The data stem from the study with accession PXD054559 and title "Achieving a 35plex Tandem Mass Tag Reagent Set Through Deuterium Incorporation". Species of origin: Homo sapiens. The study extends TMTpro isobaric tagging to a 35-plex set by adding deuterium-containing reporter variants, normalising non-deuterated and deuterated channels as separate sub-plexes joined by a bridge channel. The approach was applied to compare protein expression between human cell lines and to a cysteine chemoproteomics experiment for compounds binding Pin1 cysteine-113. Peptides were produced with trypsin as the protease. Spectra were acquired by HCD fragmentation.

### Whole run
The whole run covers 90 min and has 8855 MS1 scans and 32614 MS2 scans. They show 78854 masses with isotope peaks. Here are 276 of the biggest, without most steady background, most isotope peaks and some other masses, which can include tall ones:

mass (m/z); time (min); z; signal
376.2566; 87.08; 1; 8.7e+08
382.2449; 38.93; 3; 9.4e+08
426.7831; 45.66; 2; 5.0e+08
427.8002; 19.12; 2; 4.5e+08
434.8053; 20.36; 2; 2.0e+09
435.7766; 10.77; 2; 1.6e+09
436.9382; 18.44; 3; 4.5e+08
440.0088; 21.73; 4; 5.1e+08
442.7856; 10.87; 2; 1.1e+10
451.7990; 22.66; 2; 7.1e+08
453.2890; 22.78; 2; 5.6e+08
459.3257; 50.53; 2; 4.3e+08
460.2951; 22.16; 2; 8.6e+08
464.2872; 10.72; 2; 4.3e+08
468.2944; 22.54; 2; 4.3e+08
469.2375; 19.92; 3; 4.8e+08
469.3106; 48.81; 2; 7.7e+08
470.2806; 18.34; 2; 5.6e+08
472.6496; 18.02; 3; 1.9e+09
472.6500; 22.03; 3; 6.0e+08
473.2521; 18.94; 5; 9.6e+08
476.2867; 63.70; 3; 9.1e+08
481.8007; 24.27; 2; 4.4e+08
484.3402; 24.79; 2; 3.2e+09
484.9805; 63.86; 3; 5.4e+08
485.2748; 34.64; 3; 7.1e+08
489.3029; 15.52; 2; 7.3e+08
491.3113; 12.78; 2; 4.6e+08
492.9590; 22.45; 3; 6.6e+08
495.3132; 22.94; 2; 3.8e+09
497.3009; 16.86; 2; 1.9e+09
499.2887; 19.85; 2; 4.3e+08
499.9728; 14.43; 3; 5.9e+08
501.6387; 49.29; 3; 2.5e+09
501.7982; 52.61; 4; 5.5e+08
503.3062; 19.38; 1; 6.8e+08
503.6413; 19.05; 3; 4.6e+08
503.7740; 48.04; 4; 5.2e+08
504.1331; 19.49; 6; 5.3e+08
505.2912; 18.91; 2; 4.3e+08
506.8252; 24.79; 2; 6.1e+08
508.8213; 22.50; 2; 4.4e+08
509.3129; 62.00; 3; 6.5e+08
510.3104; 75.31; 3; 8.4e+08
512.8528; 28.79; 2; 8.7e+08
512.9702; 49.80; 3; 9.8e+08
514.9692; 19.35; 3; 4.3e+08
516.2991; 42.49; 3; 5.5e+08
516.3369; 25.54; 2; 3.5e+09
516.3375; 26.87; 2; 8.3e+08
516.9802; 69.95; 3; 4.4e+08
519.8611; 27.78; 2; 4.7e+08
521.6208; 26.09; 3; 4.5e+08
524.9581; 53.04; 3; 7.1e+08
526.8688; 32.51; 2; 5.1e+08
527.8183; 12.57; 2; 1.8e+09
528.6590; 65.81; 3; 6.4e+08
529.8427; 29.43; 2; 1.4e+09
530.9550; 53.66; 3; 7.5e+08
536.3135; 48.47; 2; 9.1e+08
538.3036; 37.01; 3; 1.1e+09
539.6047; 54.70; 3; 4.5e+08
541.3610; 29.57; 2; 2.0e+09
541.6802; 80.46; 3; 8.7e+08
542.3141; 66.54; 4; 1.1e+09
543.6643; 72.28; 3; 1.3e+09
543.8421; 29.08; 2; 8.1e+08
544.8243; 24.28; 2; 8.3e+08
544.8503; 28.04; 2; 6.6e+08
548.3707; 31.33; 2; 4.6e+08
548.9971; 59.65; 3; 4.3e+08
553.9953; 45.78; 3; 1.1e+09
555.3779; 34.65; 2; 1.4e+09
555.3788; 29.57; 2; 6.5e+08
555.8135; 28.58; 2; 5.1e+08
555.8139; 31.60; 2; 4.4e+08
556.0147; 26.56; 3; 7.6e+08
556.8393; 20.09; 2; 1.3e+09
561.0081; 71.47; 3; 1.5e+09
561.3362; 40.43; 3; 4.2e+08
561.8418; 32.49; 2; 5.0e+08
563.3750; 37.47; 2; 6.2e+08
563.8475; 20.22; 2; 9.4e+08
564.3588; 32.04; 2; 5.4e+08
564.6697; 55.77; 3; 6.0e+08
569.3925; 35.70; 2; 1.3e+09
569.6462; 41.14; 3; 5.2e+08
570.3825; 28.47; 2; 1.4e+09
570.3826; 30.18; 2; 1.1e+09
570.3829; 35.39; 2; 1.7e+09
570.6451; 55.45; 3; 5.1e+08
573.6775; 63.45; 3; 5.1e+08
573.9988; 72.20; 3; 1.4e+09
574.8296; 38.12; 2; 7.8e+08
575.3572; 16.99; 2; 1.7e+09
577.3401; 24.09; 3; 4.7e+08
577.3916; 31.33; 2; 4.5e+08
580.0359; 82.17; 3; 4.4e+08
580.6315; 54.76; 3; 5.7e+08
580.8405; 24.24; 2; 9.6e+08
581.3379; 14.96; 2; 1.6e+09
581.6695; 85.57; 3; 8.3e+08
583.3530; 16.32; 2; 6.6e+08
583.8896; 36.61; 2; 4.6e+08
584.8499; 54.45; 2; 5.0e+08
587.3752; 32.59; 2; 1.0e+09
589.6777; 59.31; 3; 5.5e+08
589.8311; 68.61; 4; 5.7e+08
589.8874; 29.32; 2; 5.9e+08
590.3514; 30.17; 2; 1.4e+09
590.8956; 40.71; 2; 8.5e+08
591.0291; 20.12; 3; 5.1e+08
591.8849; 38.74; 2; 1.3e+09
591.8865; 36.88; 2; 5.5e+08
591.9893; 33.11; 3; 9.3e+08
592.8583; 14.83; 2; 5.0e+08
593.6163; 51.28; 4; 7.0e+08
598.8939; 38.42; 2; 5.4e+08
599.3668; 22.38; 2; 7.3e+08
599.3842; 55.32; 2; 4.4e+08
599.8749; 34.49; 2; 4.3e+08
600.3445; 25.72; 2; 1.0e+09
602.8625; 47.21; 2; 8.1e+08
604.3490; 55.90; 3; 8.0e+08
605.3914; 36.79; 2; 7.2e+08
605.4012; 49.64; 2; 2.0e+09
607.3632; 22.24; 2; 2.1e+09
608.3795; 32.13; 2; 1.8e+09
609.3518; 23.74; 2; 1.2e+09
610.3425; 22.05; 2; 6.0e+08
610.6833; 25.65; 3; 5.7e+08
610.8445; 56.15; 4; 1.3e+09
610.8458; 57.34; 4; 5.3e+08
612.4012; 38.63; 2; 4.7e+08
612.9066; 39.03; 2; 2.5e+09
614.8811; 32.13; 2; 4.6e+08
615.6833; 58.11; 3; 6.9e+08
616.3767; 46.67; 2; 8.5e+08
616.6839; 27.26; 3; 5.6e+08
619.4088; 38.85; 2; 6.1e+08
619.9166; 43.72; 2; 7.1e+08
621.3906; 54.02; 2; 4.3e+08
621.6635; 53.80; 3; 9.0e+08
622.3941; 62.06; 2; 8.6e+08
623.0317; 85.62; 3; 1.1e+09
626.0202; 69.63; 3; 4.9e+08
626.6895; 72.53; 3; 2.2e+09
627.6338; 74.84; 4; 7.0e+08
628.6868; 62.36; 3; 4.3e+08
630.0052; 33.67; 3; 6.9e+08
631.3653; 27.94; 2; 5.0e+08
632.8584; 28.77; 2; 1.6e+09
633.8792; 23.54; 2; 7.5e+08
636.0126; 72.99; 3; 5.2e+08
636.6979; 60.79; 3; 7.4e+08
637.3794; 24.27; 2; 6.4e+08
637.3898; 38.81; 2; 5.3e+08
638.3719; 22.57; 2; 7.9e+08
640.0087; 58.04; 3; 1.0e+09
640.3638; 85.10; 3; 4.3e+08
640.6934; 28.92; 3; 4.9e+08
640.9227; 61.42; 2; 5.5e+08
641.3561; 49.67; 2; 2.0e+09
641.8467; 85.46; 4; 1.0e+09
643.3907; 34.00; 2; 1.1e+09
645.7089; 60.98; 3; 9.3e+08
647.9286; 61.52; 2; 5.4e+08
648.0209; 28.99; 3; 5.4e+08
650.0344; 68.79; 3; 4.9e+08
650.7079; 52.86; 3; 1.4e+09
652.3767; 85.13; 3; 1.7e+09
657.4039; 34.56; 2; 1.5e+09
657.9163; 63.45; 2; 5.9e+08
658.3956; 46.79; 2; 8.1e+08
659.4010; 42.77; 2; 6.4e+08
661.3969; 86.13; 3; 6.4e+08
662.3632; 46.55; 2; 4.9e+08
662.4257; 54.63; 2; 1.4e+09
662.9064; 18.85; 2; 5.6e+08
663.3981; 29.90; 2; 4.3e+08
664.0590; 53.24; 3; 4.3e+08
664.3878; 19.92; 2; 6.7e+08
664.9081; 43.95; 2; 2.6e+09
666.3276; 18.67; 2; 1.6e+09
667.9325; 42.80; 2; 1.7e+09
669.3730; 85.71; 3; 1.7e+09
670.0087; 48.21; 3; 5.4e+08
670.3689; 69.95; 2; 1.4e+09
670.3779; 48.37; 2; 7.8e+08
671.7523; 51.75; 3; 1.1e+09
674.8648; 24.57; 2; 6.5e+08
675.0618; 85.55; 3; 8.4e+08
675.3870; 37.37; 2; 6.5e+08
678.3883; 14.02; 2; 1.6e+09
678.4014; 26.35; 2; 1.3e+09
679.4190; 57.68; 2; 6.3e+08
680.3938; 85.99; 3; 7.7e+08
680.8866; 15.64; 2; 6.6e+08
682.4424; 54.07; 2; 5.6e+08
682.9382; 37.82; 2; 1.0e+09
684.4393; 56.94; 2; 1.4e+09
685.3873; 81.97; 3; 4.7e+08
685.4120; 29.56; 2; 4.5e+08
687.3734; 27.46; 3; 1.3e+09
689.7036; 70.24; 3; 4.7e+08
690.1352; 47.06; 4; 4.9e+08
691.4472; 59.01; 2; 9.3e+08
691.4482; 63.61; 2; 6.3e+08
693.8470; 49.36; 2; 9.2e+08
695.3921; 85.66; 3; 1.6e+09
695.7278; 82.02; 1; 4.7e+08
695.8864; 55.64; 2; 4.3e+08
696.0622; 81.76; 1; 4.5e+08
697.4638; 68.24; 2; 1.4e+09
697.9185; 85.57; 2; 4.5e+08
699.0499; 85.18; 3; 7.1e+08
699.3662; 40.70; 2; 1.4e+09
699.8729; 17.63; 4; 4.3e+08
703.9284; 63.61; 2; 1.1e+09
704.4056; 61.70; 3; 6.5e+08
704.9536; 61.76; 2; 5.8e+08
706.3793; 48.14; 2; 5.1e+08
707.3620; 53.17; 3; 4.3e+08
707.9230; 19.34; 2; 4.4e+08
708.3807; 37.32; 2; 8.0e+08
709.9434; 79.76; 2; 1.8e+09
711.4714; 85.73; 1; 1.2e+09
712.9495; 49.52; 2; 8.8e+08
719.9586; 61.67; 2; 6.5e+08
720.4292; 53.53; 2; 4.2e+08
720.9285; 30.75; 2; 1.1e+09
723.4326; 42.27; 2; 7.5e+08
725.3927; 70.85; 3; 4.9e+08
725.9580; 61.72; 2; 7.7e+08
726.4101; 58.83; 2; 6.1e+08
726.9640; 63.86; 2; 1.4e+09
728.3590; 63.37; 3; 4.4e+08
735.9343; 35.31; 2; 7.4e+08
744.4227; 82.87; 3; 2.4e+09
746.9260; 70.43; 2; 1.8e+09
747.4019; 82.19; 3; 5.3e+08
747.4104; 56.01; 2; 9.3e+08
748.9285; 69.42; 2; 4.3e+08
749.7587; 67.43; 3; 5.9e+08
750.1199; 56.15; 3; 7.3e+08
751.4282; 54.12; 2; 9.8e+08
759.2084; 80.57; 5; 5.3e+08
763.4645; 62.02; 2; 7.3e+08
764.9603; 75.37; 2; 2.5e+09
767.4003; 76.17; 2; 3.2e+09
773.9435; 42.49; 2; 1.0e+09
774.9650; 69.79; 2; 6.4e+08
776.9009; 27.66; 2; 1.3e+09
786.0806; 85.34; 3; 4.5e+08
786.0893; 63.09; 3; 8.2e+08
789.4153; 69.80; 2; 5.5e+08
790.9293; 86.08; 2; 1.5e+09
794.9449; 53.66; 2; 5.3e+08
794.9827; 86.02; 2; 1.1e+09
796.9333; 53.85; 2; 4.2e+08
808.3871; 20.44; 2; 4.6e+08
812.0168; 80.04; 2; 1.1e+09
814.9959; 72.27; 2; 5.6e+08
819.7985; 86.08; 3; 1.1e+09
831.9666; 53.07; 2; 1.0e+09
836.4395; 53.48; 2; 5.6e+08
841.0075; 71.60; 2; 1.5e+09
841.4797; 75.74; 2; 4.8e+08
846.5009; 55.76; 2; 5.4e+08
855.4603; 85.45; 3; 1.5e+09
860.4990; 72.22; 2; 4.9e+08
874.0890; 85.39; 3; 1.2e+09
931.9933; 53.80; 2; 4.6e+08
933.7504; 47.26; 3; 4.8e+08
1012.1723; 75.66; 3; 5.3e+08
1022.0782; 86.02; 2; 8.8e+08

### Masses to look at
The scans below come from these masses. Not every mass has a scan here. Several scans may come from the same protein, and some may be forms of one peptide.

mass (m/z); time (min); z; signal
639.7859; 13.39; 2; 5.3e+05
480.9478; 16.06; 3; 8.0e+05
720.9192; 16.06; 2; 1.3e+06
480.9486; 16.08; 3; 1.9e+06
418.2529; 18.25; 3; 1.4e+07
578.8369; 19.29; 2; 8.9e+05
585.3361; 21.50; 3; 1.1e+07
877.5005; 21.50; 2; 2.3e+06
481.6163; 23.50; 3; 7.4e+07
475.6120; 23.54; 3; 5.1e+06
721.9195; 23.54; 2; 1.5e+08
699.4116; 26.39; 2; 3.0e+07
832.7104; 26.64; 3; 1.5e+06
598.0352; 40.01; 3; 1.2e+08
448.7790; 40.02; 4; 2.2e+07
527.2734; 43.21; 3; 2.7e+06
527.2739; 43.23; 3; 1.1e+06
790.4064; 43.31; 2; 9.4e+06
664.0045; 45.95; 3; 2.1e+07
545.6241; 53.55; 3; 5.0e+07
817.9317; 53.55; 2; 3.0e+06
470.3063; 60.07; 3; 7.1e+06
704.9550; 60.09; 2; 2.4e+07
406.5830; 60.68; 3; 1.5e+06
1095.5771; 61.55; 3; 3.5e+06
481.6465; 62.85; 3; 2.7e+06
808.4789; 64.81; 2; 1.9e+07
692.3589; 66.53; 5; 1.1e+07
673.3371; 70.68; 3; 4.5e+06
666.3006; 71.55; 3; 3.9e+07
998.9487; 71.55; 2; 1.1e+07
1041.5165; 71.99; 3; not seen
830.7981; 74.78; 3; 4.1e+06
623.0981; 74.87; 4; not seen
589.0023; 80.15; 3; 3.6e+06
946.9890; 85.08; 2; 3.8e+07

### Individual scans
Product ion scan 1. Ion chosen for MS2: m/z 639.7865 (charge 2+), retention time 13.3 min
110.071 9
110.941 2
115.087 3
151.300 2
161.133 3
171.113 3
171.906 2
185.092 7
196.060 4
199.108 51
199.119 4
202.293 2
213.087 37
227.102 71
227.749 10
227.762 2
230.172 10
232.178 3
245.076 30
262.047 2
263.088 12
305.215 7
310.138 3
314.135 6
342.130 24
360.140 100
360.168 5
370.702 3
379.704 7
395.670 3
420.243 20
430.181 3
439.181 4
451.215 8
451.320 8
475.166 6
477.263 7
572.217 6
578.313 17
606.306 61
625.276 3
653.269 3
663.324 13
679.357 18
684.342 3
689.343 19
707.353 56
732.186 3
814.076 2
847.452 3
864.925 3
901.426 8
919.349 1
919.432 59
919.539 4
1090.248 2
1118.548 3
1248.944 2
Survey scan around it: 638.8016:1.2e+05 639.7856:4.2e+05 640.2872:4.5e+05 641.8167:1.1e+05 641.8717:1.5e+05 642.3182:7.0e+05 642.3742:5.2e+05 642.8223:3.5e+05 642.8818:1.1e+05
Peaks accounted for: y2+ +ED = 263.088; y3+ +P = 360.140; y4+ +D = 475.166; y5+ +P = 572.217; b1+ +(tmtpro)-D = 420.243; b2+ +G = 477.263; b3+ +E = 606.306; b4+ +T = 707.353; b6+ +PD = 919.432; y2-H2O+ = 245.076; y3-H2O+ = 342.130; b4-H2O+ = 689.343; b6-H2O+ = 901.426; a3+ = 578.313; a4+ = 679.357; internal TP-CO = 171.113; internal PD-CO = 185.092; internal TP = 199.108; internal PD = 213.087; internal PE = 227.102; internal PDP = 310.138; internal TPD = 314.135; internal PDPE = 439.181; intact tag = 305.215
Best hit: (tmtpro)-DGETPDPED [99%]

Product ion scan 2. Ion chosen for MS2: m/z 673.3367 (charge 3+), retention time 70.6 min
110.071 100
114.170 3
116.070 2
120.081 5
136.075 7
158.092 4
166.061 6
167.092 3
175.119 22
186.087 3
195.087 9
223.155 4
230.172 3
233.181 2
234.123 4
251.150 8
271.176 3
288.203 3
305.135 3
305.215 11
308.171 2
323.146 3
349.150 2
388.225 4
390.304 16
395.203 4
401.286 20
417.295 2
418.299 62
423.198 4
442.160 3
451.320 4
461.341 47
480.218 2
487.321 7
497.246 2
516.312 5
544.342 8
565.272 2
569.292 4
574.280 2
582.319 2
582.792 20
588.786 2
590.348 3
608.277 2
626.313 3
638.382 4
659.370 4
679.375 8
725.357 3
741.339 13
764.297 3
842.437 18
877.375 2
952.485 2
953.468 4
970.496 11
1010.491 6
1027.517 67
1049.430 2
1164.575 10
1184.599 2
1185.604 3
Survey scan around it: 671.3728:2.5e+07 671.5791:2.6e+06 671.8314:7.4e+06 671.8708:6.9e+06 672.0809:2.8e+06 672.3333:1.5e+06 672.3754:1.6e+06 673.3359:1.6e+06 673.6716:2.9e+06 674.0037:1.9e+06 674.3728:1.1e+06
Peaks accounted for: y1+ +R = 175.119; y2+ +L = 288.203; y3+ +L = 401.286; y4+ +D = 516.312; y5+ +Y = 679.375; y6+ +Y = 842.437; y7+ +Q = 970.496; y8+ +G = 1027.517; y9+ +H = 1164.575; y9++ = 582.792; y12++ +GDI = 725.357; b1+ +(tmtpro)-I = 418.299; b2+ +C(triox) = 569.292; b3+ +G = 626.313; b4+ +D = 741.339; b8++ = 588.786; y1-NH3+ = 158.092; y2-NH3+ = 271.176; y7-H2O+ = 952.485; y7-NH3+ = 953.468; y8-NH3+ = 1010.491; y9-NH3++ = 574.280; a1+ = 390.304; internal HG-CO = 167.092; internal GQ = 186.087; internal HG = 195.087; internal IH-CO = 223.155; internal IH = 251.150; internal IHG = 308.171; internal HGQ = 323.146; internal GQY = 349.150; internal GDIH = 423.198; internal YYD = 442.160; Imm-H = 110.071; Imm-Y = 136.075; intact tag = 305.215
Best hit: (tmtpro)-IC(triox)GDIHGQYYDLLR [90%]

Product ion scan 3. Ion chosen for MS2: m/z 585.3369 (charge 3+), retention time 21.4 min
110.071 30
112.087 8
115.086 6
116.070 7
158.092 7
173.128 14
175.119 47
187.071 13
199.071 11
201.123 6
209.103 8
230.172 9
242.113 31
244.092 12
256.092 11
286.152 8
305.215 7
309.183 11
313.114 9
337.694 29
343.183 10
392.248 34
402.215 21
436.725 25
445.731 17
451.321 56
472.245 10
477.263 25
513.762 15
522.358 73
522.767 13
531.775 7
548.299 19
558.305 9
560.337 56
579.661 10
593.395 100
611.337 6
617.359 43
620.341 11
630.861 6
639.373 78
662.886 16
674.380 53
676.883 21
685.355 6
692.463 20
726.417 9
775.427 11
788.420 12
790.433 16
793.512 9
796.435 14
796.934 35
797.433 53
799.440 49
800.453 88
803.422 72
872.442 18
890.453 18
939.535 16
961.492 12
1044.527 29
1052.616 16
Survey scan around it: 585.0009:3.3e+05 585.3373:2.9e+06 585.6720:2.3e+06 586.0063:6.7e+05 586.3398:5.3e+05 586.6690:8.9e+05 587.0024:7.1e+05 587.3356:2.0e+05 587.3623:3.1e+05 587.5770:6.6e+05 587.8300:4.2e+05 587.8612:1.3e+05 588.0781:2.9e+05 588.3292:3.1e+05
Peaks accounted for: y1+ +K(tmtpro) = 451.321; y2+ +A = 522.358; y3+ +A = 593.395; y4+ +V = 692.463; y5+ +T = 793.512; b1+ +(tmtpro)-S = 392.248; b3+ +PA = 560.337; b4+ +G = 617.359; b5+ +G = 674.380; b6+ +E = 803.422; b7+ +S = 890.453; b8+ +A = 961.492; b7-H2O+ = 872.442; b9-H2O+ = 1044.527; a6+ = 775.427; p-NH3+++ = 579.661; internal GGE = 244.092; intact tag = 305.215
Best hit: (tmtpro)-SPAGGESATVAAK(tmtpro) [99%]

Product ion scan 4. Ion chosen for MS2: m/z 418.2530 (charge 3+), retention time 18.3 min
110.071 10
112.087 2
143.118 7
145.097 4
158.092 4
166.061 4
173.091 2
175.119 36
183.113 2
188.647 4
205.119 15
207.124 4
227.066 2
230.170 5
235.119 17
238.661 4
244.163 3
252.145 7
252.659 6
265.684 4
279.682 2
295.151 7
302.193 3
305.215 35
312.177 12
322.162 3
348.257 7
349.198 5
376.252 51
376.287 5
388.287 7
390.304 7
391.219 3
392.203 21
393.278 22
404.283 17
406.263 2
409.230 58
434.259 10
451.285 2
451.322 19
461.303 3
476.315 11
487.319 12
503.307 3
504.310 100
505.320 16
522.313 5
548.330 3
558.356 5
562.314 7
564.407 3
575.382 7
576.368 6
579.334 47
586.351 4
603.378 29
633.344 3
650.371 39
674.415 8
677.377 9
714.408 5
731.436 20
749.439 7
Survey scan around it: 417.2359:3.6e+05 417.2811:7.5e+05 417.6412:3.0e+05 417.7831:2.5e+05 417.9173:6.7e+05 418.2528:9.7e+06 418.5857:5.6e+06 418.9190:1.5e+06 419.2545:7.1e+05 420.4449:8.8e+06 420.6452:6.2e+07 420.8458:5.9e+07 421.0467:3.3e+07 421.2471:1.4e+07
Peaks accounted for: y1+ +R = 175.119; y2+ +H = 312.177; y3+ +P = 409.230; y3++ = 205.119; y4+ +L = 522.313; y5+ +G = 579.334; y6+ +A = 650.371; y7+ +V = 749.439; b1+ +(tmtpro)-A = 376.252; b2+ +Q = 504.310; b3+ +V = 603.378; b4+ +A = 674.415; b5+ +G = 731.436; y1-NH3+ = 158.092; y2-NH3+ = 295.151; y3-H2O+ = 391.219; y3-NH3+ = 392.203; y5-NH3+ = 562.314; y6-NH3+ = 633.344; b3-NH3+ = 586.351; b5-NH3+ = 714.408; a1+ = 348.257; a2+ = 476.315; a3+ = 575.382; internal PH-CO = 207.124; internal PH = 235.119; Imm-H = 110.071; Imm-R-NH3 = 112.087; intact tag = 305.215
Best hit: (tmtpro)-AQVAGLPHR [99%]

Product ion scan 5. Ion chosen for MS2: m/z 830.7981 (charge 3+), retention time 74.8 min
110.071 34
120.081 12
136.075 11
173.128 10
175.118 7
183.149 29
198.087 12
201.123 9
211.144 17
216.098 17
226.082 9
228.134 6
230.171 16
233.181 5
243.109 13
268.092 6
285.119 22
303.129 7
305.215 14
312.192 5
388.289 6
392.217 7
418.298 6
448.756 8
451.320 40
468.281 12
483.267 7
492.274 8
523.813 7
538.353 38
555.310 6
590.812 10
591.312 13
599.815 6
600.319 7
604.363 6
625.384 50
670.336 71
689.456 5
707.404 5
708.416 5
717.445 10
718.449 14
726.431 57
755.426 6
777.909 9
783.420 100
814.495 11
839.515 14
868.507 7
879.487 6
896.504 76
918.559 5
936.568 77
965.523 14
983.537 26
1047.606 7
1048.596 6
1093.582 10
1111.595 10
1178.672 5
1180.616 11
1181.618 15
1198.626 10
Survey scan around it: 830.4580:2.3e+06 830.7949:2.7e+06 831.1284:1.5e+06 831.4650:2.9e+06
Peaks accounted for: y1+ +K(tmtpro) = 451.320; y2+ +S = 538.353; y3+ +S = 625.384; y4+ +T = 726.431; y5+ +L = 839.515; y6+ +P = 936.568; y8+ +NQ = 1178.672; b1+ +(tmtpro)-Y = 468.281; b2+ +S = 555.310; b3+ +D = 670.336; b4+ +L = 783.420; b5+ +L = 896.504; b6+ +S = 983.537; b7+ +Q = 1111.595; b8+ +S = 1198.626; y4-H2O+ = 708.416; y6-H2O+ = 918.559; y7-NH3+ = 1047.606; y7-H2O++ = 523.813; b6-H2O+ = 965.523; b7-H2O+ = 1093.582; b8-H2O+ = 1180.616; a4+ = 755.426; a5+ = 868.507; internal LS-CO = 173.128; internal PL-CO = 183.149; internal SQ-H2O = 198.087; internal LS = 201.123; internal PL = 211.144; internal SQ = 216.098; internal LN = 228.134; internal NQ = 243.109; internal SQS-H2O = 285.119; internal SQS = 303.129; internal PLT = 312.192; Imm-Y = 136.075; intact tag = 305.215; b8-H2O+ isotope = 1181.618
Best hit: (tmtpro)-YSDLLSQSLNQPLTSSK(tmtpro) picked at isotope +1 [99%]

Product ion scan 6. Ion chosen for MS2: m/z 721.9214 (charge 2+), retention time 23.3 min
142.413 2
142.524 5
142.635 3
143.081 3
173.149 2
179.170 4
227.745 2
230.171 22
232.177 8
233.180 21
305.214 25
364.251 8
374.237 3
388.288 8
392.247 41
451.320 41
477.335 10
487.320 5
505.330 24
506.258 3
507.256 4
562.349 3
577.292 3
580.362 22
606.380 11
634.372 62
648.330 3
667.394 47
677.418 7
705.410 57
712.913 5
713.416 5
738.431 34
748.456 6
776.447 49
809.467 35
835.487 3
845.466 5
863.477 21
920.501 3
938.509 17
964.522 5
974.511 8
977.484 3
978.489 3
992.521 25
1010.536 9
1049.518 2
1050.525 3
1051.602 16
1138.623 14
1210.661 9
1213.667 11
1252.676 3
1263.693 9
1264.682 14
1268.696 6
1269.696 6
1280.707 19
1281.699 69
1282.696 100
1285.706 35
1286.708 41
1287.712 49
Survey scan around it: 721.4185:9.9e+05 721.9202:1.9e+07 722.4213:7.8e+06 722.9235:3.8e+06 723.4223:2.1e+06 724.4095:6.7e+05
Peaks accounted for: y1+ +K(tmtpro) = 451.320; y2+ +E = 580.362; y3+ +S = 667.394; y4+ +A = 738.431; y5+ +A = 809.467; y6+ +E = 938.509; y7+ +L = 1051.602; b1+ +(tmtpro)-S = 392.247; b2+ +L = 505.330; b3+ +E = 634.372; b4+ +A = 705.410; b5+ +A = 776.447; b6+ +S = 863.477; b7+ +E = 992.521; y2-H2O+ = 562.349; y6-H2O+ = 920.501; b2-H2O+ = 487.320; b6-H2O+ = 845.466; b7-H2O+ = 974.511; a1+ = 364.251; a2+ = 477.335; a3+ = 606.380; a4+ = 677.418; a5+ = 748.456; a6+ = 835.487; a7+ = 964.522; p-H2O++ = 712.913; internal AA = 143.081; intact tag = 305.214; p-H2O++ isotope = 713.416
Best hit: (tmtpro)-SLEAASEK(tmtpro) [99%]

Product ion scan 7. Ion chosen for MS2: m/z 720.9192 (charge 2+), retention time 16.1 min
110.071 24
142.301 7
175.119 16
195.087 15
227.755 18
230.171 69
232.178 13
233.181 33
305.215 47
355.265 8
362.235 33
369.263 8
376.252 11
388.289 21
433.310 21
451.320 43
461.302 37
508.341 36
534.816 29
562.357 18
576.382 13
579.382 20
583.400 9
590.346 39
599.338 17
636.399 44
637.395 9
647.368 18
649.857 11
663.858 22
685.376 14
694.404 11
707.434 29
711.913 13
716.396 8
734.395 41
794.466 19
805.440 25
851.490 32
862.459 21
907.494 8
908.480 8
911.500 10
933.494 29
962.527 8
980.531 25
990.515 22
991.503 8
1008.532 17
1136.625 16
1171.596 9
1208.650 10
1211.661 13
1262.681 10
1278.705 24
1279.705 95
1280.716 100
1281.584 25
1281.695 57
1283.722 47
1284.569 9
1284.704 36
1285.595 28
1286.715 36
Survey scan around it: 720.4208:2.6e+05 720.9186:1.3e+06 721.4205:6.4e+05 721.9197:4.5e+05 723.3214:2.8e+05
Peaks accounted for: y1+ +K(tmtpro) = 451.320; y3+ +GE = 637.395; y4+ +G = 694.404; b1+ +(tmtpro)-A = 376.252; b3+ +SV = 562.357; b8+ = 990.515; y1-H2O+ = 433.310; y6-NH3+ = 862.459; a8+ = 962.527; p-H2O++ = 711.913; intact tag = 305.215
Best hit: (tmtpro)-ASVANGGEK(tmtpro) [85%]; (tmtpro)-ASVANGEGK(tmtpro) [5%]

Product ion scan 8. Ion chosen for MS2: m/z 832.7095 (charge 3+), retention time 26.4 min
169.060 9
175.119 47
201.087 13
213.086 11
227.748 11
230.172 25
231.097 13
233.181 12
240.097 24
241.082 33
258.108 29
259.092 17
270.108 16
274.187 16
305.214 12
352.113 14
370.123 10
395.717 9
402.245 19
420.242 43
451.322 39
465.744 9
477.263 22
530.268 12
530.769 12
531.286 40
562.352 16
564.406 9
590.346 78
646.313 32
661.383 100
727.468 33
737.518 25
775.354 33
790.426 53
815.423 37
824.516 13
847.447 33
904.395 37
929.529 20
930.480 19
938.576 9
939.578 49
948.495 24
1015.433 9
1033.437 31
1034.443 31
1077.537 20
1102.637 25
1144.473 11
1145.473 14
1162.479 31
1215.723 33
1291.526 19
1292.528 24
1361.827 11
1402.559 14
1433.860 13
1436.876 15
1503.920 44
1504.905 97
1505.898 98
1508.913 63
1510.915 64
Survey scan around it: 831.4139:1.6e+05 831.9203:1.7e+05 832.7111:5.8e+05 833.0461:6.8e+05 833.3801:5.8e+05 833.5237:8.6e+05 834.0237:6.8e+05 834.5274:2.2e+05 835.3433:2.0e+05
Peaks accounted for: y1+ +R = 175.119; y2+ +V = 274.187; y3+ +Q = 402.245; y4+ +E = 531.286; y5+ +D = 646.313; y6+ +E = 775.354; y7+ +E = 904.395; y8+ +E = 1033.437; y9+ +E = 1162.479; y10+ +E = 1291.526; b1+ +(tmtpro)-N(deam) = 420.242; b2+ +G = 477.263; b3+ +L = 590.346; b4+ +A = 661.383; b5+ +E = 790.426; b6+ +G = 847.447; b7+ +T = 948.495; b8+ +E = 1077.537; y8-H2O+ = 1015.433; y9-H2O+ = 1144.473; y11-NH3+ = 1402.559; b7-H2O+ = 930.480; a3+ = 562.352; internal AE = 201.087; internal TE-H2O = 213.086; internal TE = 231.097; internal EQ-H2O = 240.097; internal EE-H2O = 241.082; internal EQ = 258.108; internal EE = 259.092; intact tag = 305.214; y8+ isotope = 1034.443; y9-H2O+ isotope = 1145.473; y10+ isotope = 1292.528
Best hit: (tmtpro)-N(deam)GLAEGTEQEEEEEDEQVR [99%]

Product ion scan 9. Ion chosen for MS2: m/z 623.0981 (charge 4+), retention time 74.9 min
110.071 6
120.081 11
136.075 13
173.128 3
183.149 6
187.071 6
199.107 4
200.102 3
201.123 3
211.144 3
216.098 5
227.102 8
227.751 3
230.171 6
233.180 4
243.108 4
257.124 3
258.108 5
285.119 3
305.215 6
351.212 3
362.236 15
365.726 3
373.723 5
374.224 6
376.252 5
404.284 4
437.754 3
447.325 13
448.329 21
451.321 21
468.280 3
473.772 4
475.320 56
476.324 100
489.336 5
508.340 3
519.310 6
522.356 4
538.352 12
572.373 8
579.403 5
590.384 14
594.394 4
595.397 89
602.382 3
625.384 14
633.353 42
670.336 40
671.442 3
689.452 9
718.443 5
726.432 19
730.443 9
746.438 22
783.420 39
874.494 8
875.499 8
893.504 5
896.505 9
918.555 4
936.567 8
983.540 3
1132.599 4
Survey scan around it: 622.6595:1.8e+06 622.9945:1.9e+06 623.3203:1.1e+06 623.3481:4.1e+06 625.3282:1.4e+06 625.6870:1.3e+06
Peaks accounted for: y1+ +K(tmtpro) = 451.321; y2+ +S = 538.352; y3+ +S = 625.384; y4+ +T = 726.432; y6+ +PL = 936.567; b1+ +(tmtpro)-Y = 468.280; b3+ +SD = 670.336; b4+ +L = 783.420; b5+ +L = 896.505; b6+ +S = 983.540; y6-H2O+ = 918.555; Imm-Y = 136.075; intact tag = 305.215
Best hit: (tmtpro)-YSDLLSQSLNQPLTSSK(tmtpro) [99%]

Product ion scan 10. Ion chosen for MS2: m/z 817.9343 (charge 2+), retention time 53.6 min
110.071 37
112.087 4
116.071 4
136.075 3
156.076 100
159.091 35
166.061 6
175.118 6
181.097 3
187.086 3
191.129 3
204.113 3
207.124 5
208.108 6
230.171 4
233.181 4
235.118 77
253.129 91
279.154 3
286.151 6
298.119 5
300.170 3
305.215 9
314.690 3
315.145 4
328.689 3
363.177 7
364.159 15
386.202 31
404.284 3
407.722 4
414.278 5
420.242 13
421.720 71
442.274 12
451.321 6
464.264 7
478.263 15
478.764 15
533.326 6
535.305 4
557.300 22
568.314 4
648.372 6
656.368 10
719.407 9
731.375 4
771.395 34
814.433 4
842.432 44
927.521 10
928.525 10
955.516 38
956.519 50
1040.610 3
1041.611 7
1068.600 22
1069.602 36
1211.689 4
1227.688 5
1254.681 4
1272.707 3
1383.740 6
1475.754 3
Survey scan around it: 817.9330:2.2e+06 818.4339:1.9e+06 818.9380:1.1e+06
Peaks accounted for: y1+ +H = 156.076; y2+ +P = 253.129; b1+ +(tmtpro)-H = 442.274; b2+ +D = 557.300; b3+ +V = 656.368; b4+ +D = 771.395; b5+ +A = 842.432; b5++ = 421.720; b6+ +L = 955.516; b6++ = 478.263; b7+ +L = 1068.600; b8+ +W = 1254.681; y2-H2O+ = 235.118; y3-H2O+ = 363.177; y3-NH3+ = 364.159; a1+ = 414.278; a5+ = 814.433; a6+ = 927.521; a7+ = 1040.610; internal LW = 300.170; internal WQ = 315.145; Imm-H = 110.071; Imm-W = 159.091; intact tag = 305.215; b6++ isotope = 478.764; a6+ isotope = 928.525
Best hit: (tmtpro)-HDVDALLWQPH [99%]

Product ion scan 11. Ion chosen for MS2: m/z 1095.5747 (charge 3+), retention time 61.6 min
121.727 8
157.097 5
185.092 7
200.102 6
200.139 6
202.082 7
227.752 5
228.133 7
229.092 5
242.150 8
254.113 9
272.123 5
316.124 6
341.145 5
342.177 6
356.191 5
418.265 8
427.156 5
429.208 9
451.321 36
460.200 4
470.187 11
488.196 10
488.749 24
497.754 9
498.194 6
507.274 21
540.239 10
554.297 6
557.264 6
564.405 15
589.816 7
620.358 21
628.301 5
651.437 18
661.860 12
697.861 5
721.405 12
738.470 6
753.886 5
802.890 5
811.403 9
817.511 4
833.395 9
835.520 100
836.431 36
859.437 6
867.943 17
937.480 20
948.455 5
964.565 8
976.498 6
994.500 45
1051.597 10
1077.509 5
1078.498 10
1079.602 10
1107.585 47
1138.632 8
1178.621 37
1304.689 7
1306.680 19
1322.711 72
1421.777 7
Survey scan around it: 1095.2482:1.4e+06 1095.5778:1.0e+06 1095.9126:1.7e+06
Peaks accounted for: y1+ +K(tmtpro) = 451.321; y2+ +L = 564.405; y3+ +S = 651.437; y4+ +S = 738.470; y5+ +P = 835.520; y5++ = 418.265; y6+ +E = 964.565; y7+ +S = 1051.597; y8+ +S = 1138.632; y10+ +PS = 1322.711; y10++ = 661.860; y11+ +V = 1421.777; b2+ +(tmtpro)-SD = 507.274; b3+ +I = 620.358; b4+ +T = 721.405; b5+ +D = 836.431; b6+ +T = 937.480; b7+ +G = 994.500; b8+ +L = 1107.585; b9+ +A = 1178.621; b10+ +Q = 1306.680; y5-H2O+ = 817.511; b7-H2O+ = 976.498; internal PS-CO = 157.097; internal PS = 185.092; internal AQ = 200.102; internal NL-CO = 200.139; internal SN = 202.082; internal NL = 228.133; internal NN = 229.092; internal LQ = 242.150; internal PSS-H2O = 254.113; internal PSS = 272.123; internal SNN = 316.124; internal NNL = 342.177; internal NLQ = 356.191; internal SNNL = 429.208; internal PSSSE = 488.196
Best hit: (tmtpro)-SDITDTGLAQSNNLQVPSSSEPSSLK(tmtpro) picked at isotope +1 [95%]

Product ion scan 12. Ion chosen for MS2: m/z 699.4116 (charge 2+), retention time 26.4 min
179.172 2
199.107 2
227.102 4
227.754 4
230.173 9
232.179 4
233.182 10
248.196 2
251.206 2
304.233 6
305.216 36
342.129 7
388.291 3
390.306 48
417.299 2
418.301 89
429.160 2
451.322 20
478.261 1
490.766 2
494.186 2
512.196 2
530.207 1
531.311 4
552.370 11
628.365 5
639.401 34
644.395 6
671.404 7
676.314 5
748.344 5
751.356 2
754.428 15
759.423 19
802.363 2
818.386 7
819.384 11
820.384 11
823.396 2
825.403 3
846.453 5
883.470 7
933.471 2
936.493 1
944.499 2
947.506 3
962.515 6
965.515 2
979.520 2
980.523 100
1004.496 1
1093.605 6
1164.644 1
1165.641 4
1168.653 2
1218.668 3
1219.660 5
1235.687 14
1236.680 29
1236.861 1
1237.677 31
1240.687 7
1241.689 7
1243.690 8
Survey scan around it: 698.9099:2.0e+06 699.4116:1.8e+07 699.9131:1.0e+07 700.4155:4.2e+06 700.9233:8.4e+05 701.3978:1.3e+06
Peaks accounted for: y1+ +K(tmtpro) = 451.322; y2+ +T = 552.370; y3+ +S = 639.401; y4+ +D = 754.428; y5+ +E = 883.470; y6+ +P = 980.523; y6++ = 490.766; b1+ +(tmtpro)-L = 418.301; b3+ +PE = 644.395; b4+ +D = 759.423; b5+ +S = 846.453; b6+ +T = 947.506; y6-H2O+ = 962.515; a1+ = 390.306; internal PE-CO = 199.107; internal PE = 227.102; internal PED = 342.129; internal PEDS = 429.160; internal PEDST = 530.207; intact tag = 305.216
Best hit: (tmtpro)-LPEDSTK(tmtpro) [99%]

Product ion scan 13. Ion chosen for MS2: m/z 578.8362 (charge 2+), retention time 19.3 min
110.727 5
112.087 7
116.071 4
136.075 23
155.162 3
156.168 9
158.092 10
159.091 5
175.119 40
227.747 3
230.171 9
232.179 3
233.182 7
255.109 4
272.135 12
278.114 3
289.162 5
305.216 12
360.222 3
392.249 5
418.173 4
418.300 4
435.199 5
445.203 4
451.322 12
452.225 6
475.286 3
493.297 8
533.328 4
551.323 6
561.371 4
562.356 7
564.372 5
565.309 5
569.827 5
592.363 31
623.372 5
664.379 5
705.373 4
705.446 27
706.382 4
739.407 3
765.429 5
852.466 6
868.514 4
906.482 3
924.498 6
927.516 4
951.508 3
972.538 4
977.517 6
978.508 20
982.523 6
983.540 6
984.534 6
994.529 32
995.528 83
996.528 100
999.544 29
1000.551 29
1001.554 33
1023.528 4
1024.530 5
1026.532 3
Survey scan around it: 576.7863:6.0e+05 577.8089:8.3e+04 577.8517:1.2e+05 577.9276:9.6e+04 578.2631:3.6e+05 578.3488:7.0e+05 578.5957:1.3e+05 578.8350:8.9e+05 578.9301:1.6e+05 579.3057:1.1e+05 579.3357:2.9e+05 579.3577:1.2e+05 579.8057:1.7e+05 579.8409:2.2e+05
Peaks accounted for: y1+ +R = 175.119; y2+ +N = 289.162; y3+ +Y = 452.225; y4+ +L = 565.309; y5+ +V = 664.379; y6+ +T = 765.429; b1+ +(tmtpro)-S = 392.249; b2+ +T = 493.297; b3+ +V = 592.363; b4+ +L = 705.446; b5+ +Y = 868.514; y1-NH3+ = 158.092; y2-NH3+ = 272.135; y3-NH3+ = 435.199; b2-H2O+ = 475.286; a3+ = 564.372; p-H2O++ = 569.827; Imm-R-NH3 = 112.087; Imm-Y = 136.075; intact tag = 305.216
Best hit: (tmtpro)-STVLYNR [99%]

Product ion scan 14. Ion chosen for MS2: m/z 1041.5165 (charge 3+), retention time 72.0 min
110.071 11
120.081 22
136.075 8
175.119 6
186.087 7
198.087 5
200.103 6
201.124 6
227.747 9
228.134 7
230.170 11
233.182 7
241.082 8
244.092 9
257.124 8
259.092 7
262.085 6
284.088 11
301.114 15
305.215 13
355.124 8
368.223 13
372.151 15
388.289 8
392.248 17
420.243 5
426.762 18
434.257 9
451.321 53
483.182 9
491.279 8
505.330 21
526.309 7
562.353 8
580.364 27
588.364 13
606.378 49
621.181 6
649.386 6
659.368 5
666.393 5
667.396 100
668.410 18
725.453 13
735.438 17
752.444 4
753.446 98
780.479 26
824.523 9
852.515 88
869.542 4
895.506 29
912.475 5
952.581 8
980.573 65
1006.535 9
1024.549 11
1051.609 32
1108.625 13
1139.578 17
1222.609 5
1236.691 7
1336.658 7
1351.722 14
Peaks accounted for: y1+ +K(tmtpro) = 451.321; y2+ +E = 580.364; y3+ +S = 667.396; y4+ +I = 780.479; y5+ +D = 895.506; y6+ +E = 1024.549; y7+ +D = 1139.578; b1+ +(tmtpro)-S = 392.248; b2+ +L = 505.330; b3+ +T = 606.378; b4+ +F = 753.446; b5+ +V = 852.515; b6+ +Q = 980.573; b7+ +A = 1051.609; b8+ +G = 1108.625; b9+ +Q = 1236.691; b10+ +D = 1351.722; y2-H2O+ = 562.353; y3-H2O+ = 649.386; y6-H2O+ = 1006.535; y8-CH4SO+ = 1222.609; y9-CH4SO+ = 1336.658; b3-H2O+ = 588.364; b4-H2O+ = 735.438; a4+ = 725.453; a5+ = 824.523; a6+ = 952.581; internal GQ = 186.087; internal QA = 200.103; internal IS = 201.124; internal VQ = 228.134; internal EE-H2O = 241.082; internal QD = 244.092; internal QAG = 257.124; internal EE = 259.092; internal NM(ox) = 262.085; internal GQD = 301.114; internal AGQD = 372.151; Imm-F = 120.081; intact tag = 305.215
Best hit: (tmtpro)-SLTFVQAGQDLEENM(ox)DEDISEK(tmtpro) [99%]

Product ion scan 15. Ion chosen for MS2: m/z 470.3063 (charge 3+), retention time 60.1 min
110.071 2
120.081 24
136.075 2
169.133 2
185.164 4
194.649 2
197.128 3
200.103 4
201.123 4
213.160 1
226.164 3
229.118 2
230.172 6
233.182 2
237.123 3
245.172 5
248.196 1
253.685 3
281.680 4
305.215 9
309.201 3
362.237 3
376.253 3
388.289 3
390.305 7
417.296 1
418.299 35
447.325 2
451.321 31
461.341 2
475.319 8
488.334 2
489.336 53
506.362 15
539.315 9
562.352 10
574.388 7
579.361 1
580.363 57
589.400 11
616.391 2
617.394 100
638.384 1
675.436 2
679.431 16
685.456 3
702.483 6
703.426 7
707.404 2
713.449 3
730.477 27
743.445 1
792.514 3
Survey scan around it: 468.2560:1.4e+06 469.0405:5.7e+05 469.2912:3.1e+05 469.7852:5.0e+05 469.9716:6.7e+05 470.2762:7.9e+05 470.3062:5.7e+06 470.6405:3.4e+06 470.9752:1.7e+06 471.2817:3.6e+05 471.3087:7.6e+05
Peaks accounted for: y1+ +K(tmtpro) = 451.321; y1++ = 226.164; y2+ +E = 580.363; y3+ +V = 679.431; y4+ +L = 792.514; b1+ +(tmtpro)-L = 418.299; b2+ +A = 489.336; b3+ +Q = 617.394; b4+ +L = 730.477; y2-H2O+ = 562.352; y2-H2O++ = 281.680; b4-NH3+ = 713.449; a1+ = 390.305; a2+ = 461.341; a3+ = 589.400; a4+ = 702.483; internal LV-CO = 185.164; internal AQ = 200.103; internal VE-CO = 201.123; internal LV = 213.160; internal VE = 229.118; intact tag = 305.215
Best hit: (tmtpro)-LAQLVEK(tmtpro) [99%]

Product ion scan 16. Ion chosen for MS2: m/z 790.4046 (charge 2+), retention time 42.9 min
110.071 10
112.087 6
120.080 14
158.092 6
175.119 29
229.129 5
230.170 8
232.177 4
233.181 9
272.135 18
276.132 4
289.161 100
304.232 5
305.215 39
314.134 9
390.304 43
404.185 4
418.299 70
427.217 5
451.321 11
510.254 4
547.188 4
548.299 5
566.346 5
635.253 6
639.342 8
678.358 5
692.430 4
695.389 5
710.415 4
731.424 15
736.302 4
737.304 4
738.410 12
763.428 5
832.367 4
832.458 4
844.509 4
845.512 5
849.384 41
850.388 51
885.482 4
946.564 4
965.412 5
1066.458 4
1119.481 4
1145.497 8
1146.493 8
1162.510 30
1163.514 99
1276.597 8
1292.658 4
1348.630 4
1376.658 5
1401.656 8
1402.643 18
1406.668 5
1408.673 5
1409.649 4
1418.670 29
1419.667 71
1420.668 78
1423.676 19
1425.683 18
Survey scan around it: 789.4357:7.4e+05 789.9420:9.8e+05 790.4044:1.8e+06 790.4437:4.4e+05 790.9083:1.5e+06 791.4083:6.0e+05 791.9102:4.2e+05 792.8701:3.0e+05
Peaks accounted for: y1+ +R = 175.119; y2+ +N = 289.161; y3+ +D = 404.185; y5+ +AC(cam) = 635.253; y6+ +T = 736.302; y7+ +L = 849.384; y10+ +PTD = 1162.510; b1+ +(tmtpro)-L = 418.299; b4+ +PTD = 731.424; b5+ +L = 844.509; y1-NH3+ = 158.092; y2-NH3+ = 272.135; y4-NH3+ = 547.188; y7-NH3+ = 832.367; y10-NH3+ = 1145.497; a1+ = 390.304; internal PTD = 314.134; internal PTDL = 427.217; Imm-R-NH3 = 112.087; intact tag = 305.215; y10-NH3+ isotope = 1146.493
Best hit: (tmtpro)-LPTDLTAC(cam)DNR [99%]

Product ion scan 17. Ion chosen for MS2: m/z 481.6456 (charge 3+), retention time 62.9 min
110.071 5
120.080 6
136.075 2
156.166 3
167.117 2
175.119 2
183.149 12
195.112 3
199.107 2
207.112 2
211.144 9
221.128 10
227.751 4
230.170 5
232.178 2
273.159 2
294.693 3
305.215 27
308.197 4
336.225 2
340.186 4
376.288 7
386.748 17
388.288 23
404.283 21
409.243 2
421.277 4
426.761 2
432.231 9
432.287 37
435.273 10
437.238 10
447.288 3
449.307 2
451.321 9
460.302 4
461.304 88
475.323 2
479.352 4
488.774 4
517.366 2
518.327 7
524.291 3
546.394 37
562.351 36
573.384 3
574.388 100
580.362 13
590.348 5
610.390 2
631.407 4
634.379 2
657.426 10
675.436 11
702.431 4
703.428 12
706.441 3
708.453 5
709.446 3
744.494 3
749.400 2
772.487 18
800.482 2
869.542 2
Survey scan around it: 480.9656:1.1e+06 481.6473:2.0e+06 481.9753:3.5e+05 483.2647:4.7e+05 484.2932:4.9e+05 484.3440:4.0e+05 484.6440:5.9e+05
Peaks accounted for: y1+ +K(tmtpro) = 451.321; y2+ +E(-h2o) = 562.351; y3+ +L = 675.436; y4+ +P = 772.487; y4++ = 386.748; y5+ +P = 869.542; y5++ = 435.273; b1+ +(tmtpro)-V = 404.283; b2+ +G = 461.304; b3+ +L = 574.388; y3-H2O+ = 657.426; y5-NH3++ = 426.761; a1+ = 376.288; a3+ = 546.394; internal PP-CO = 167.117; internal LP-CO = 183.149; internal PP = 195.112; internal LP = 211.144; internal LPP = 308.197; intact tag = 305.215
Best hit: (tmtpro)-VGLPPLE(-h2o)K(tmtpro) [75%]; anything else [25%]

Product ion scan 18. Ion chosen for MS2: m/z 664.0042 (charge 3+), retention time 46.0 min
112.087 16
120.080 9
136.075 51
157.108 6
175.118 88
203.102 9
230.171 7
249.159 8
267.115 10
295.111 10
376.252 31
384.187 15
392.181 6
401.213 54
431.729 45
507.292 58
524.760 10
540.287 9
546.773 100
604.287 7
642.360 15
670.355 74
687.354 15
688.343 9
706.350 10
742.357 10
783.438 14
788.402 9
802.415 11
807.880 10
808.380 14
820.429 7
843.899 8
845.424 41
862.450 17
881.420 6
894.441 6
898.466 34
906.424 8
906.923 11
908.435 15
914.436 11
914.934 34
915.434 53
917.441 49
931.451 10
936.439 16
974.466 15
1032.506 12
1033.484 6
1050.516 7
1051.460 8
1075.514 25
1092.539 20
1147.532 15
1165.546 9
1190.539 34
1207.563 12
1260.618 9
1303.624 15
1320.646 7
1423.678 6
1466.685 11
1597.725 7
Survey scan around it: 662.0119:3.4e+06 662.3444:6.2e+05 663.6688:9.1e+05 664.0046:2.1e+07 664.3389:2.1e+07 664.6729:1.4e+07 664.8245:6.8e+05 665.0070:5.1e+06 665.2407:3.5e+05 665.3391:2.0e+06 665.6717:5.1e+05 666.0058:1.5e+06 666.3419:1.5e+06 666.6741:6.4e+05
Peaks accounted for: y1+ +R = 175.118; y3+ +PE = 401.213; y7+ = 862.450; y7++ = 431.729; y9+ +TE = 1092.539; y9++ = 546.773; y10+ +D = 1207.563; y10++ = 604.287; y11+ +I = 1320.646; y12++ +Y = 742.357; y13++ +M = 807.880; b1+ +(tmtpro)-A = 376.252; b2+ +M = 507.292; b3+ +Y = 670.355; b4+ +I = 783.438; b5+ +D = 898.466; b13++ = 908.435; y1-H2O+ = 157.108; y3-NH3+ = 384.187; y4-NH3+ = 540.287; y5-NH3+ = 687.354; y6-NH3+ = 788.402; y7-NH3+ = 845.424; y8-NH3+ = 974.466; y9-NH3+ = 1075.514; y10-NH3+ = 1190.539; y11-NH3+ = 1303.624; y12-NH3+ = 1466.685; y13-NH3+ = 1597.725; a3+ = 642.360; internal MY-CO = 267.115; internal MY = 295.111; internal YID = 392.181; Imm-R-NH3 = 112.087; Imm-F = 120.080; Imm-Y = 136.075; y13++ isotope = 808.380
Best hit: (tmtpro)-AMYIDTEGTFRPER [99%]

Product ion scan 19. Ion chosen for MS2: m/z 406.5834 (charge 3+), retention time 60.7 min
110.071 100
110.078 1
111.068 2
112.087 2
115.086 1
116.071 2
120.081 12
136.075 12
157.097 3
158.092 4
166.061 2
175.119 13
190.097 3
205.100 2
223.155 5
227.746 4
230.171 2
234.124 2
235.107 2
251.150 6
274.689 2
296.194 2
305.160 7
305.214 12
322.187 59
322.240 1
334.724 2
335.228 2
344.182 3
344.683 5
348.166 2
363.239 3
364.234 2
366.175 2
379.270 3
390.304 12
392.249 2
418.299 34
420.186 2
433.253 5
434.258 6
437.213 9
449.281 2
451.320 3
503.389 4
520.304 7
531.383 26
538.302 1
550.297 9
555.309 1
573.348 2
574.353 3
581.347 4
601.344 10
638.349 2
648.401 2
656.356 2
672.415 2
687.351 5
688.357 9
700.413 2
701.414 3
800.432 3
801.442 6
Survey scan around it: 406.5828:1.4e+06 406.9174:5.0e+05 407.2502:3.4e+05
Peaks accounted for: y1+ +R = 175.119; y2+ +F = 322.187; y3+ +D = 437.213; y4+ +I = 550.297; y5+ +H = 687.351; y5++ = 344.182; y6+ +L = 800.432; b1+ +(tmtpro)-L = 418.299; b2+ +L = 531.383; b3++ +H = 334.724; y1-NH3+ = 158.092; y2-NH3+ = 305.160; y3-NH3+ = 420.186; a1+ = 390.304; a2+ = 503.389; internal LH-CO = 223.155; internal LH = 251.150; internal LHI = 364.234; internal HID = 366.175; Imm-H = 110.071; Imm-R-NH3 = 112.087; Imm-F = 120.081; intact tag = 305.214
Best hit: (tmtpro)-LLHIDFR [99%]

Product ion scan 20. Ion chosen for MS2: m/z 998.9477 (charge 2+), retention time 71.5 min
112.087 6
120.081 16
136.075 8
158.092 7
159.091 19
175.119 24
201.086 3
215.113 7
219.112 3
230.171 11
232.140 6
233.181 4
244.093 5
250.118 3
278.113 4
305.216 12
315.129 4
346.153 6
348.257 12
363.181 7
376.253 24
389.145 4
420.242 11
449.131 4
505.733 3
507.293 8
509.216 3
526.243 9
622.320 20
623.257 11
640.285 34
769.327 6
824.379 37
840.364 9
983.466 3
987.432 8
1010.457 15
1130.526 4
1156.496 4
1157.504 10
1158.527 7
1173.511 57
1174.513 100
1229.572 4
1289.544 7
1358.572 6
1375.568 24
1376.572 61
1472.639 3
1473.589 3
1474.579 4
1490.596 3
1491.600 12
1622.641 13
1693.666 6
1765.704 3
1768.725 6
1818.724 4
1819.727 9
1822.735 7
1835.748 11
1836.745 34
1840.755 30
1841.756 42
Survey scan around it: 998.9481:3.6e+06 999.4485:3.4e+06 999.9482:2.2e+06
Peaks accounted for: y1+ +R = 175.119; y2+ +G = 232.140; y3+ +M = 363.181; y4+ +Y = 526.243; y5+ +N = 640.285; y6+ +E = 769.327; y7+ +A = 840.364; y8+ +F = 987.432; y9+ +W = 1173.511; y11+ +SD = 1375.568; y12+ +D = 1490.596; b1+ +(tmtpro)-A = 376.253; b2+ +M = 507.293; b3+ +D = 622.320; b5+ +SD = 824.379; b6+ +W = 1010.457; y1-NH3+ = 158.092; y2-NH3+ = 215.113; y3-NH3+ = 346.153; y4-NH3+ = 509.216; y5-NH3+ = 623.257; y9-NH3+ = 1156.496; a1+ = 348.257; internal AE = 201.086; internal FA = 219.112; internal EN = 244.093; internal NY-CO = 250.118; internal NY = 278.113; internal AEN = 315.129; internal SDW = 389.145; internal MDSD = 449.131; Imm-R-NH3 = 112.087; Imm-F = 120.081; Imm-Y = 136.075; Imm-W = 159.091; intact tag = 305.216
Best hit: (tmtpro)-AMDSDWFAENYMGR [99%]

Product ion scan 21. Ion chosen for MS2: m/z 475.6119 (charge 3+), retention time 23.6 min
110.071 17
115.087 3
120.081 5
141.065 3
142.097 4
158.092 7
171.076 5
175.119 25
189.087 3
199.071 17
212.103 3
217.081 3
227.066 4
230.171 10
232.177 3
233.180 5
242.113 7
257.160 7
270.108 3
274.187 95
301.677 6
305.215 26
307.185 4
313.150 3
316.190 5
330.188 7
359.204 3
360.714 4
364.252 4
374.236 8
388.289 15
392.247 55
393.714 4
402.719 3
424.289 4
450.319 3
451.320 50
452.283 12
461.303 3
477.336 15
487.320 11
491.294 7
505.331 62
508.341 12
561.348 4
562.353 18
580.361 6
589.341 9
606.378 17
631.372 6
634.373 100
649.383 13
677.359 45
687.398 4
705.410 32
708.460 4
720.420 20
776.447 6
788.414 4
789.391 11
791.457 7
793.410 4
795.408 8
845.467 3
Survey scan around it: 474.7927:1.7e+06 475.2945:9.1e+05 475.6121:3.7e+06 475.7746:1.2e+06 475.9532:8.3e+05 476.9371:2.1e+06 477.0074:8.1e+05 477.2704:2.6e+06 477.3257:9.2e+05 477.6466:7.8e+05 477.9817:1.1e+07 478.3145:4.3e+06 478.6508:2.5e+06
Compared with scan 6, the neutral mass is about 18.01 Da lighter. The peaks in common include that scan's b1+, b2+, b3+, b4+, b5+, y1+ and y2+. Shifted by that mass: that scan's b6+ to 845.467, y3+ to 649.383, y4+ to 720.420, y5+ to 791.457.
Peaks accounted for: y1+ +K(tmtpro) = 451.320; y2+ +E = 580.361; y3+ +S(-h2o) = 649.383; y4+ +A = 720.420; y4++ = 360.714; y5+ +A = 791.457; b1+ +(tmtpro)-S = 392.247; b2+ +L = 505.331; b3+ +E = 634.373; b4+ +A = 705.410; b5+ +A = 776.447; b6+ +S(-h2o) = 845.467; y2-H2O+ = 562.353; y3-H2O+ = 631.372; y3-H2O++ = 316.190; b2-H2O+ = 487.320; b4-H2O+ = 687.398; a1+ = 364.252; a2+ = 477.336; a3+ = 606.378; internal AS(-h2o) = 141.065; internal S(-h2o)E-CO = 171.076; internal S(-h2o)E = 199.071; internal AAS(-h2o) = 212.103; internal AS(-h2o)E = 270.108; intact tag = 305.215
Best hit: (tmtpro)-SLEAAS(-h2o)EK(tmtpro) [80%]; (tmtpro)-SLEAASE(-h2o)K(tmtpro) [10%]

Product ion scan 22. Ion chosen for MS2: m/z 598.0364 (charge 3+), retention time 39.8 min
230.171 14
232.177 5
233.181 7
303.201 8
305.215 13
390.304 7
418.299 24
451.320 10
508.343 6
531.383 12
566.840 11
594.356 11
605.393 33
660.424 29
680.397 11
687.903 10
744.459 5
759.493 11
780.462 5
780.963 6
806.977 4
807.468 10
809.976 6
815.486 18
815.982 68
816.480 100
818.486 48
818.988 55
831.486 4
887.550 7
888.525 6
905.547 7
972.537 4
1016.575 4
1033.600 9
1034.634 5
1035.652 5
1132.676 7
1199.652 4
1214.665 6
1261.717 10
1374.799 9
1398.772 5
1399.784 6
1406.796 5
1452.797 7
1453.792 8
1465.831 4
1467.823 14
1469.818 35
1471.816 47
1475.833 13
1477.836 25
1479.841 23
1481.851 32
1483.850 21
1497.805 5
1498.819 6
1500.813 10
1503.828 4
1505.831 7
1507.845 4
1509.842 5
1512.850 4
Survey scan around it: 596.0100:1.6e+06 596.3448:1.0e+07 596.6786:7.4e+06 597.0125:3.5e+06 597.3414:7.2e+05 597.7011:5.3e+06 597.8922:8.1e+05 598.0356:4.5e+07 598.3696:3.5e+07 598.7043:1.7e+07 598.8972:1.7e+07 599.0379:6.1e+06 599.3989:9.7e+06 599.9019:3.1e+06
Peaks accounted for: y1+ +K(tmtpro) = 451.320; y2+ +G = 508.343; y3+ +P = 605.393; y3++ = 303.201; y6+ +GSR = 905.547; y7+ +Q = 1033.600; y8+ +V = 1132.676; y8++ = 566.840; y9+ +E = 1261.717; y10+ +L = 1374.799; y10++ = 687.903; b1+ +(tmtpro)-L = 418.299; b2+ +L = 531.383; b3+ +E = 660.424; b4+ +V = 759.493; b5+ +Q = 887.550; b8++ +GSR = 594.356; y6-NH3+ = 888.525; y7-NH3+ = 1016.575; a1+ = 390.304; intact tag = 305.215
Best hit: (tmtpro)-LLEVQGSRPGK(tmtpro) [99%]

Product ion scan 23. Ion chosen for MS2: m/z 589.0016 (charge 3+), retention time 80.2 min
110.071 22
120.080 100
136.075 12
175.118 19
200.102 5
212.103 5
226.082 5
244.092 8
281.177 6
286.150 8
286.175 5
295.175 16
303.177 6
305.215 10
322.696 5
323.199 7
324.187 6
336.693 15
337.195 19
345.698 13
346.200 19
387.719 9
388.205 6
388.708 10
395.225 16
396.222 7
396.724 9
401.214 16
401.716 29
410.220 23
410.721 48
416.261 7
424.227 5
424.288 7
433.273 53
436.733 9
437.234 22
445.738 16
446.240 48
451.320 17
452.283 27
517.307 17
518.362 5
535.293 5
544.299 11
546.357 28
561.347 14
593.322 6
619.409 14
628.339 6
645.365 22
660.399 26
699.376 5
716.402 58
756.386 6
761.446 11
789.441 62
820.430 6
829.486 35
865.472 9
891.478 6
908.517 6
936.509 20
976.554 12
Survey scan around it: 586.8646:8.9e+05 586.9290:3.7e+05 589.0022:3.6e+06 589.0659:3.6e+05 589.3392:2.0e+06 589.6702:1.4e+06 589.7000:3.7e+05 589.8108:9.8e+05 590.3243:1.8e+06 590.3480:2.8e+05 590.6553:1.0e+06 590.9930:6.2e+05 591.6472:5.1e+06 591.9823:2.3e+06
Peaks accounted for: y1+ +R = 175.118; y2+ +Q = 303.177; y3+ +L = 416.261; y4+ +T = 517.307; y5+ +Q = 645.365; y6+ +A = 716.402; y7+ +L = 829.486; y8+ +F = 976.554; b1+ +(tmtpro)-Q = 433.273; b2+ +L = 546.357; b3+ +N = 660.399; b4+ +E = 789.441; b5+ +F = 936.509; y2-NH3+ = 286.150; y5-NH3+ = 628.339; y6-NH3+ = 699.376; y9-H2O++ = 544.299; a2+ = 518.362; a4+ = 761.446; a5+ = 908.517; internal AQ = 200.102; internal NE-H2O = 226.082; internal NE = 244.092; Imm-F = 120.080; intact tag = 305.215
Best hit: (tmtpro)-QLNEFLAQTLQR [99%]

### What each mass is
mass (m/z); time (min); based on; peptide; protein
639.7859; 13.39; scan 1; (tmtpro)-DGETPDPED; LTA4H
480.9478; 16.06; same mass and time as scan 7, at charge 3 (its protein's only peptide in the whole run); (tmtpro)-ASVANGGEK(tmtpro); C8orf33 (rests on one peptide)
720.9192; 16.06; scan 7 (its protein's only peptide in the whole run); (tmtpro)-ASVANGGEK(tmtpro); C8orf33 (rests on one peptide)
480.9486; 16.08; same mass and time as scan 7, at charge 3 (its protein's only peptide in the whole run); (tmtpro)-ASVANGGEK(tmtpro); C8orf33 (rests on one peptide)
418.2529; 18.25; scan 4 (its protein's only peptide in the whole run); (tmtpro)-AQVAGLPHR; GCFC2 (rests on one peptide)
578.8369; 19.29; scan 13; (tmtpro)-STVLYNR; NUDCD1
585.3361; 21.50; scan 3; (tmtpro)-SPAGGESATVAAK(tmtpro); NAA30
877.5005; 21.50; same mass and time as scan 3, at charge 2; (tmtpro)-SPAGGESATVAAK(tmtpro); NAA30
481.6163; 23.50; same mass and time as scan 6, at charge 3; (tmtpro)-SLEAASEK(tmtpro); TPM4 (or a close relative)
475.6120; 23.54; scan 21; (tmtpro)-SLEAAS(-h2o)EK(tmtpro) (site uncertain); TPM4 (or a close relative)
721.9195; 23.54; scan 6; (tmtpro)-SLEAASEK(tmtpro); TPM4 (or a close relative)
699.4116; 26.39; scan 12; (tmtpro)-LPEDSTK(tmtpro); NUDCD1
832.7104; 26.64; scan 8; (tmtpro)-N(deam)GLAEGTEQEEEEEDEQVR; NAA30
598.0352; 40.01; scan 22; (tmtpro)-LLEVQGSRPGK(tmtpro); PPP1CA
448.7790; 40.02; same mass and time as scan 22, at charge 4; (tmtpro)-LLEVQGSRPGK(tmtpro); PPP1CA
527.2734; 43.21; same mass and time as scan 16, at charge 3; (tmtpro)-LPTDLTAC(cam)DNR; NUDCD1
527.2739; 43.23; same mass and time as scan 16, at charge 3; (tmtpro)-LPTDLTAC(cam)DNR; NUDCD1
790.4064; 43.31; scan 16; (tmtpro)-LPTDLTAC(cam)DNR; NUDCD1
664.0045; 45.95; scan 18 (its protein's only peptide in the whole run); (tmtpro)-AMYIDTEGTFRPER; RAD51 (rests on one peptide)
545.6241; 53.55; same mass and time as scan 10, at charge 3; (tmtpro)-HDVDALLWQPH; NUDCD1
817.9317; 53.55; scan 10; (tmtpro)-HDVDALLWQPH; NUDCD1
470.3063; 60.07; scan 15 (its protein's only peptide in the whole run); (tmtpro)-LAQLVEK(tmtpro); STXBP3 (or a close relative) (rests on one peptide)
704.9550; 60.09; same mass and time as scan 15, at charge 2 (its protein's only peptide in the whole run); (tmtpro)-LAQLVEK(tmtpro); STXBP3 (or a close relative) (rests on one peptide)
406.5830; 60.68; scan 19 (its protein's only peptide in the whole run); (tmtpro)-LLHIDFR; FGD6 (rests on one peptide)
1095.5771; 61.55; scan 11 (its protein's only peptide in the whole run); (tmtpro)-SDITDTGLAQSNNLQVPSSSEPSSLK(tmtpro) picked at isotope +1; FZD6 (rests on one peptide)
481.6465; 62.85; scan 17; (tmtpro)-VGLPPLE(-h2o)K(tmtpro) (uncertain); HADHB, if the peptide is right
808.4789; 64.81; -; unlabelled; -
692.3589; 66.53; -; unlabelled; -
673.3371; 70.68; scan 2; (tmtpro)-IC(triox)GDIHGQYYDLLR; PPP1CA (or a close relative)
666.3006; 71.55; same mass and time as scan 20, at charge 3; (tmtpro)-AMDSDWFAENYMGR; HADHB
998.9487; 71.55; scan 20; (tmtpro)-AMDSDWFAENYMGR; HADHB
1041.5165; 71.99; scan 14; (tmtpro)-SLTFVQAGQDLEENM(ox)DEDISEK(tmtpro); NUDCD1
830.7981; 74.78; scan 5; (tmtpro)-YSDLLSQSLNQPLTSSK(tmtpro) picked at isotope +1; SRCAP
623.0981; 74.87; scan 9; (tmtpro)-YSDLLSQSLNQPLTSSK(tmtpro); SRCAP
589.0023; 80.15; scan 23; (tmtpro)-QLNEFLAQTLQR; LTA4H
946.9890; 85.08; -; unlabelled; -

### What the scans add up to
- Scans 1 and 23: 2 peptides of Leukotriene A-4 hydrolase (LTA4H, P09960). These scans cover residues 176-184 and 499-510 of its 611 residues.
- Scans 2 and 22: 2 peptides of Serine/threonine-protein phosphatase PP1-alpha catalytic subunit (PPP1CA, P62136). These scans cover residues 16-26 and 61-74 of its 330 residues. 1 of the peptides could also come from a close relative.
- Scans 3 and 8: 2 peptides of N-alpha-acetyltransferase 30 (NAA30, Q147X3). These scans cover residues 55-67 and 167-185 of its 362 residues.
- Scans 10, 12, 13, 14 and 16: 5 peptides of NudC domain-containing protein 1 (NUDCD1, Q96RS6). These scans cover residues 104-114, 251-272, 293-299, 459-469 and 527-533 of its 583 residues.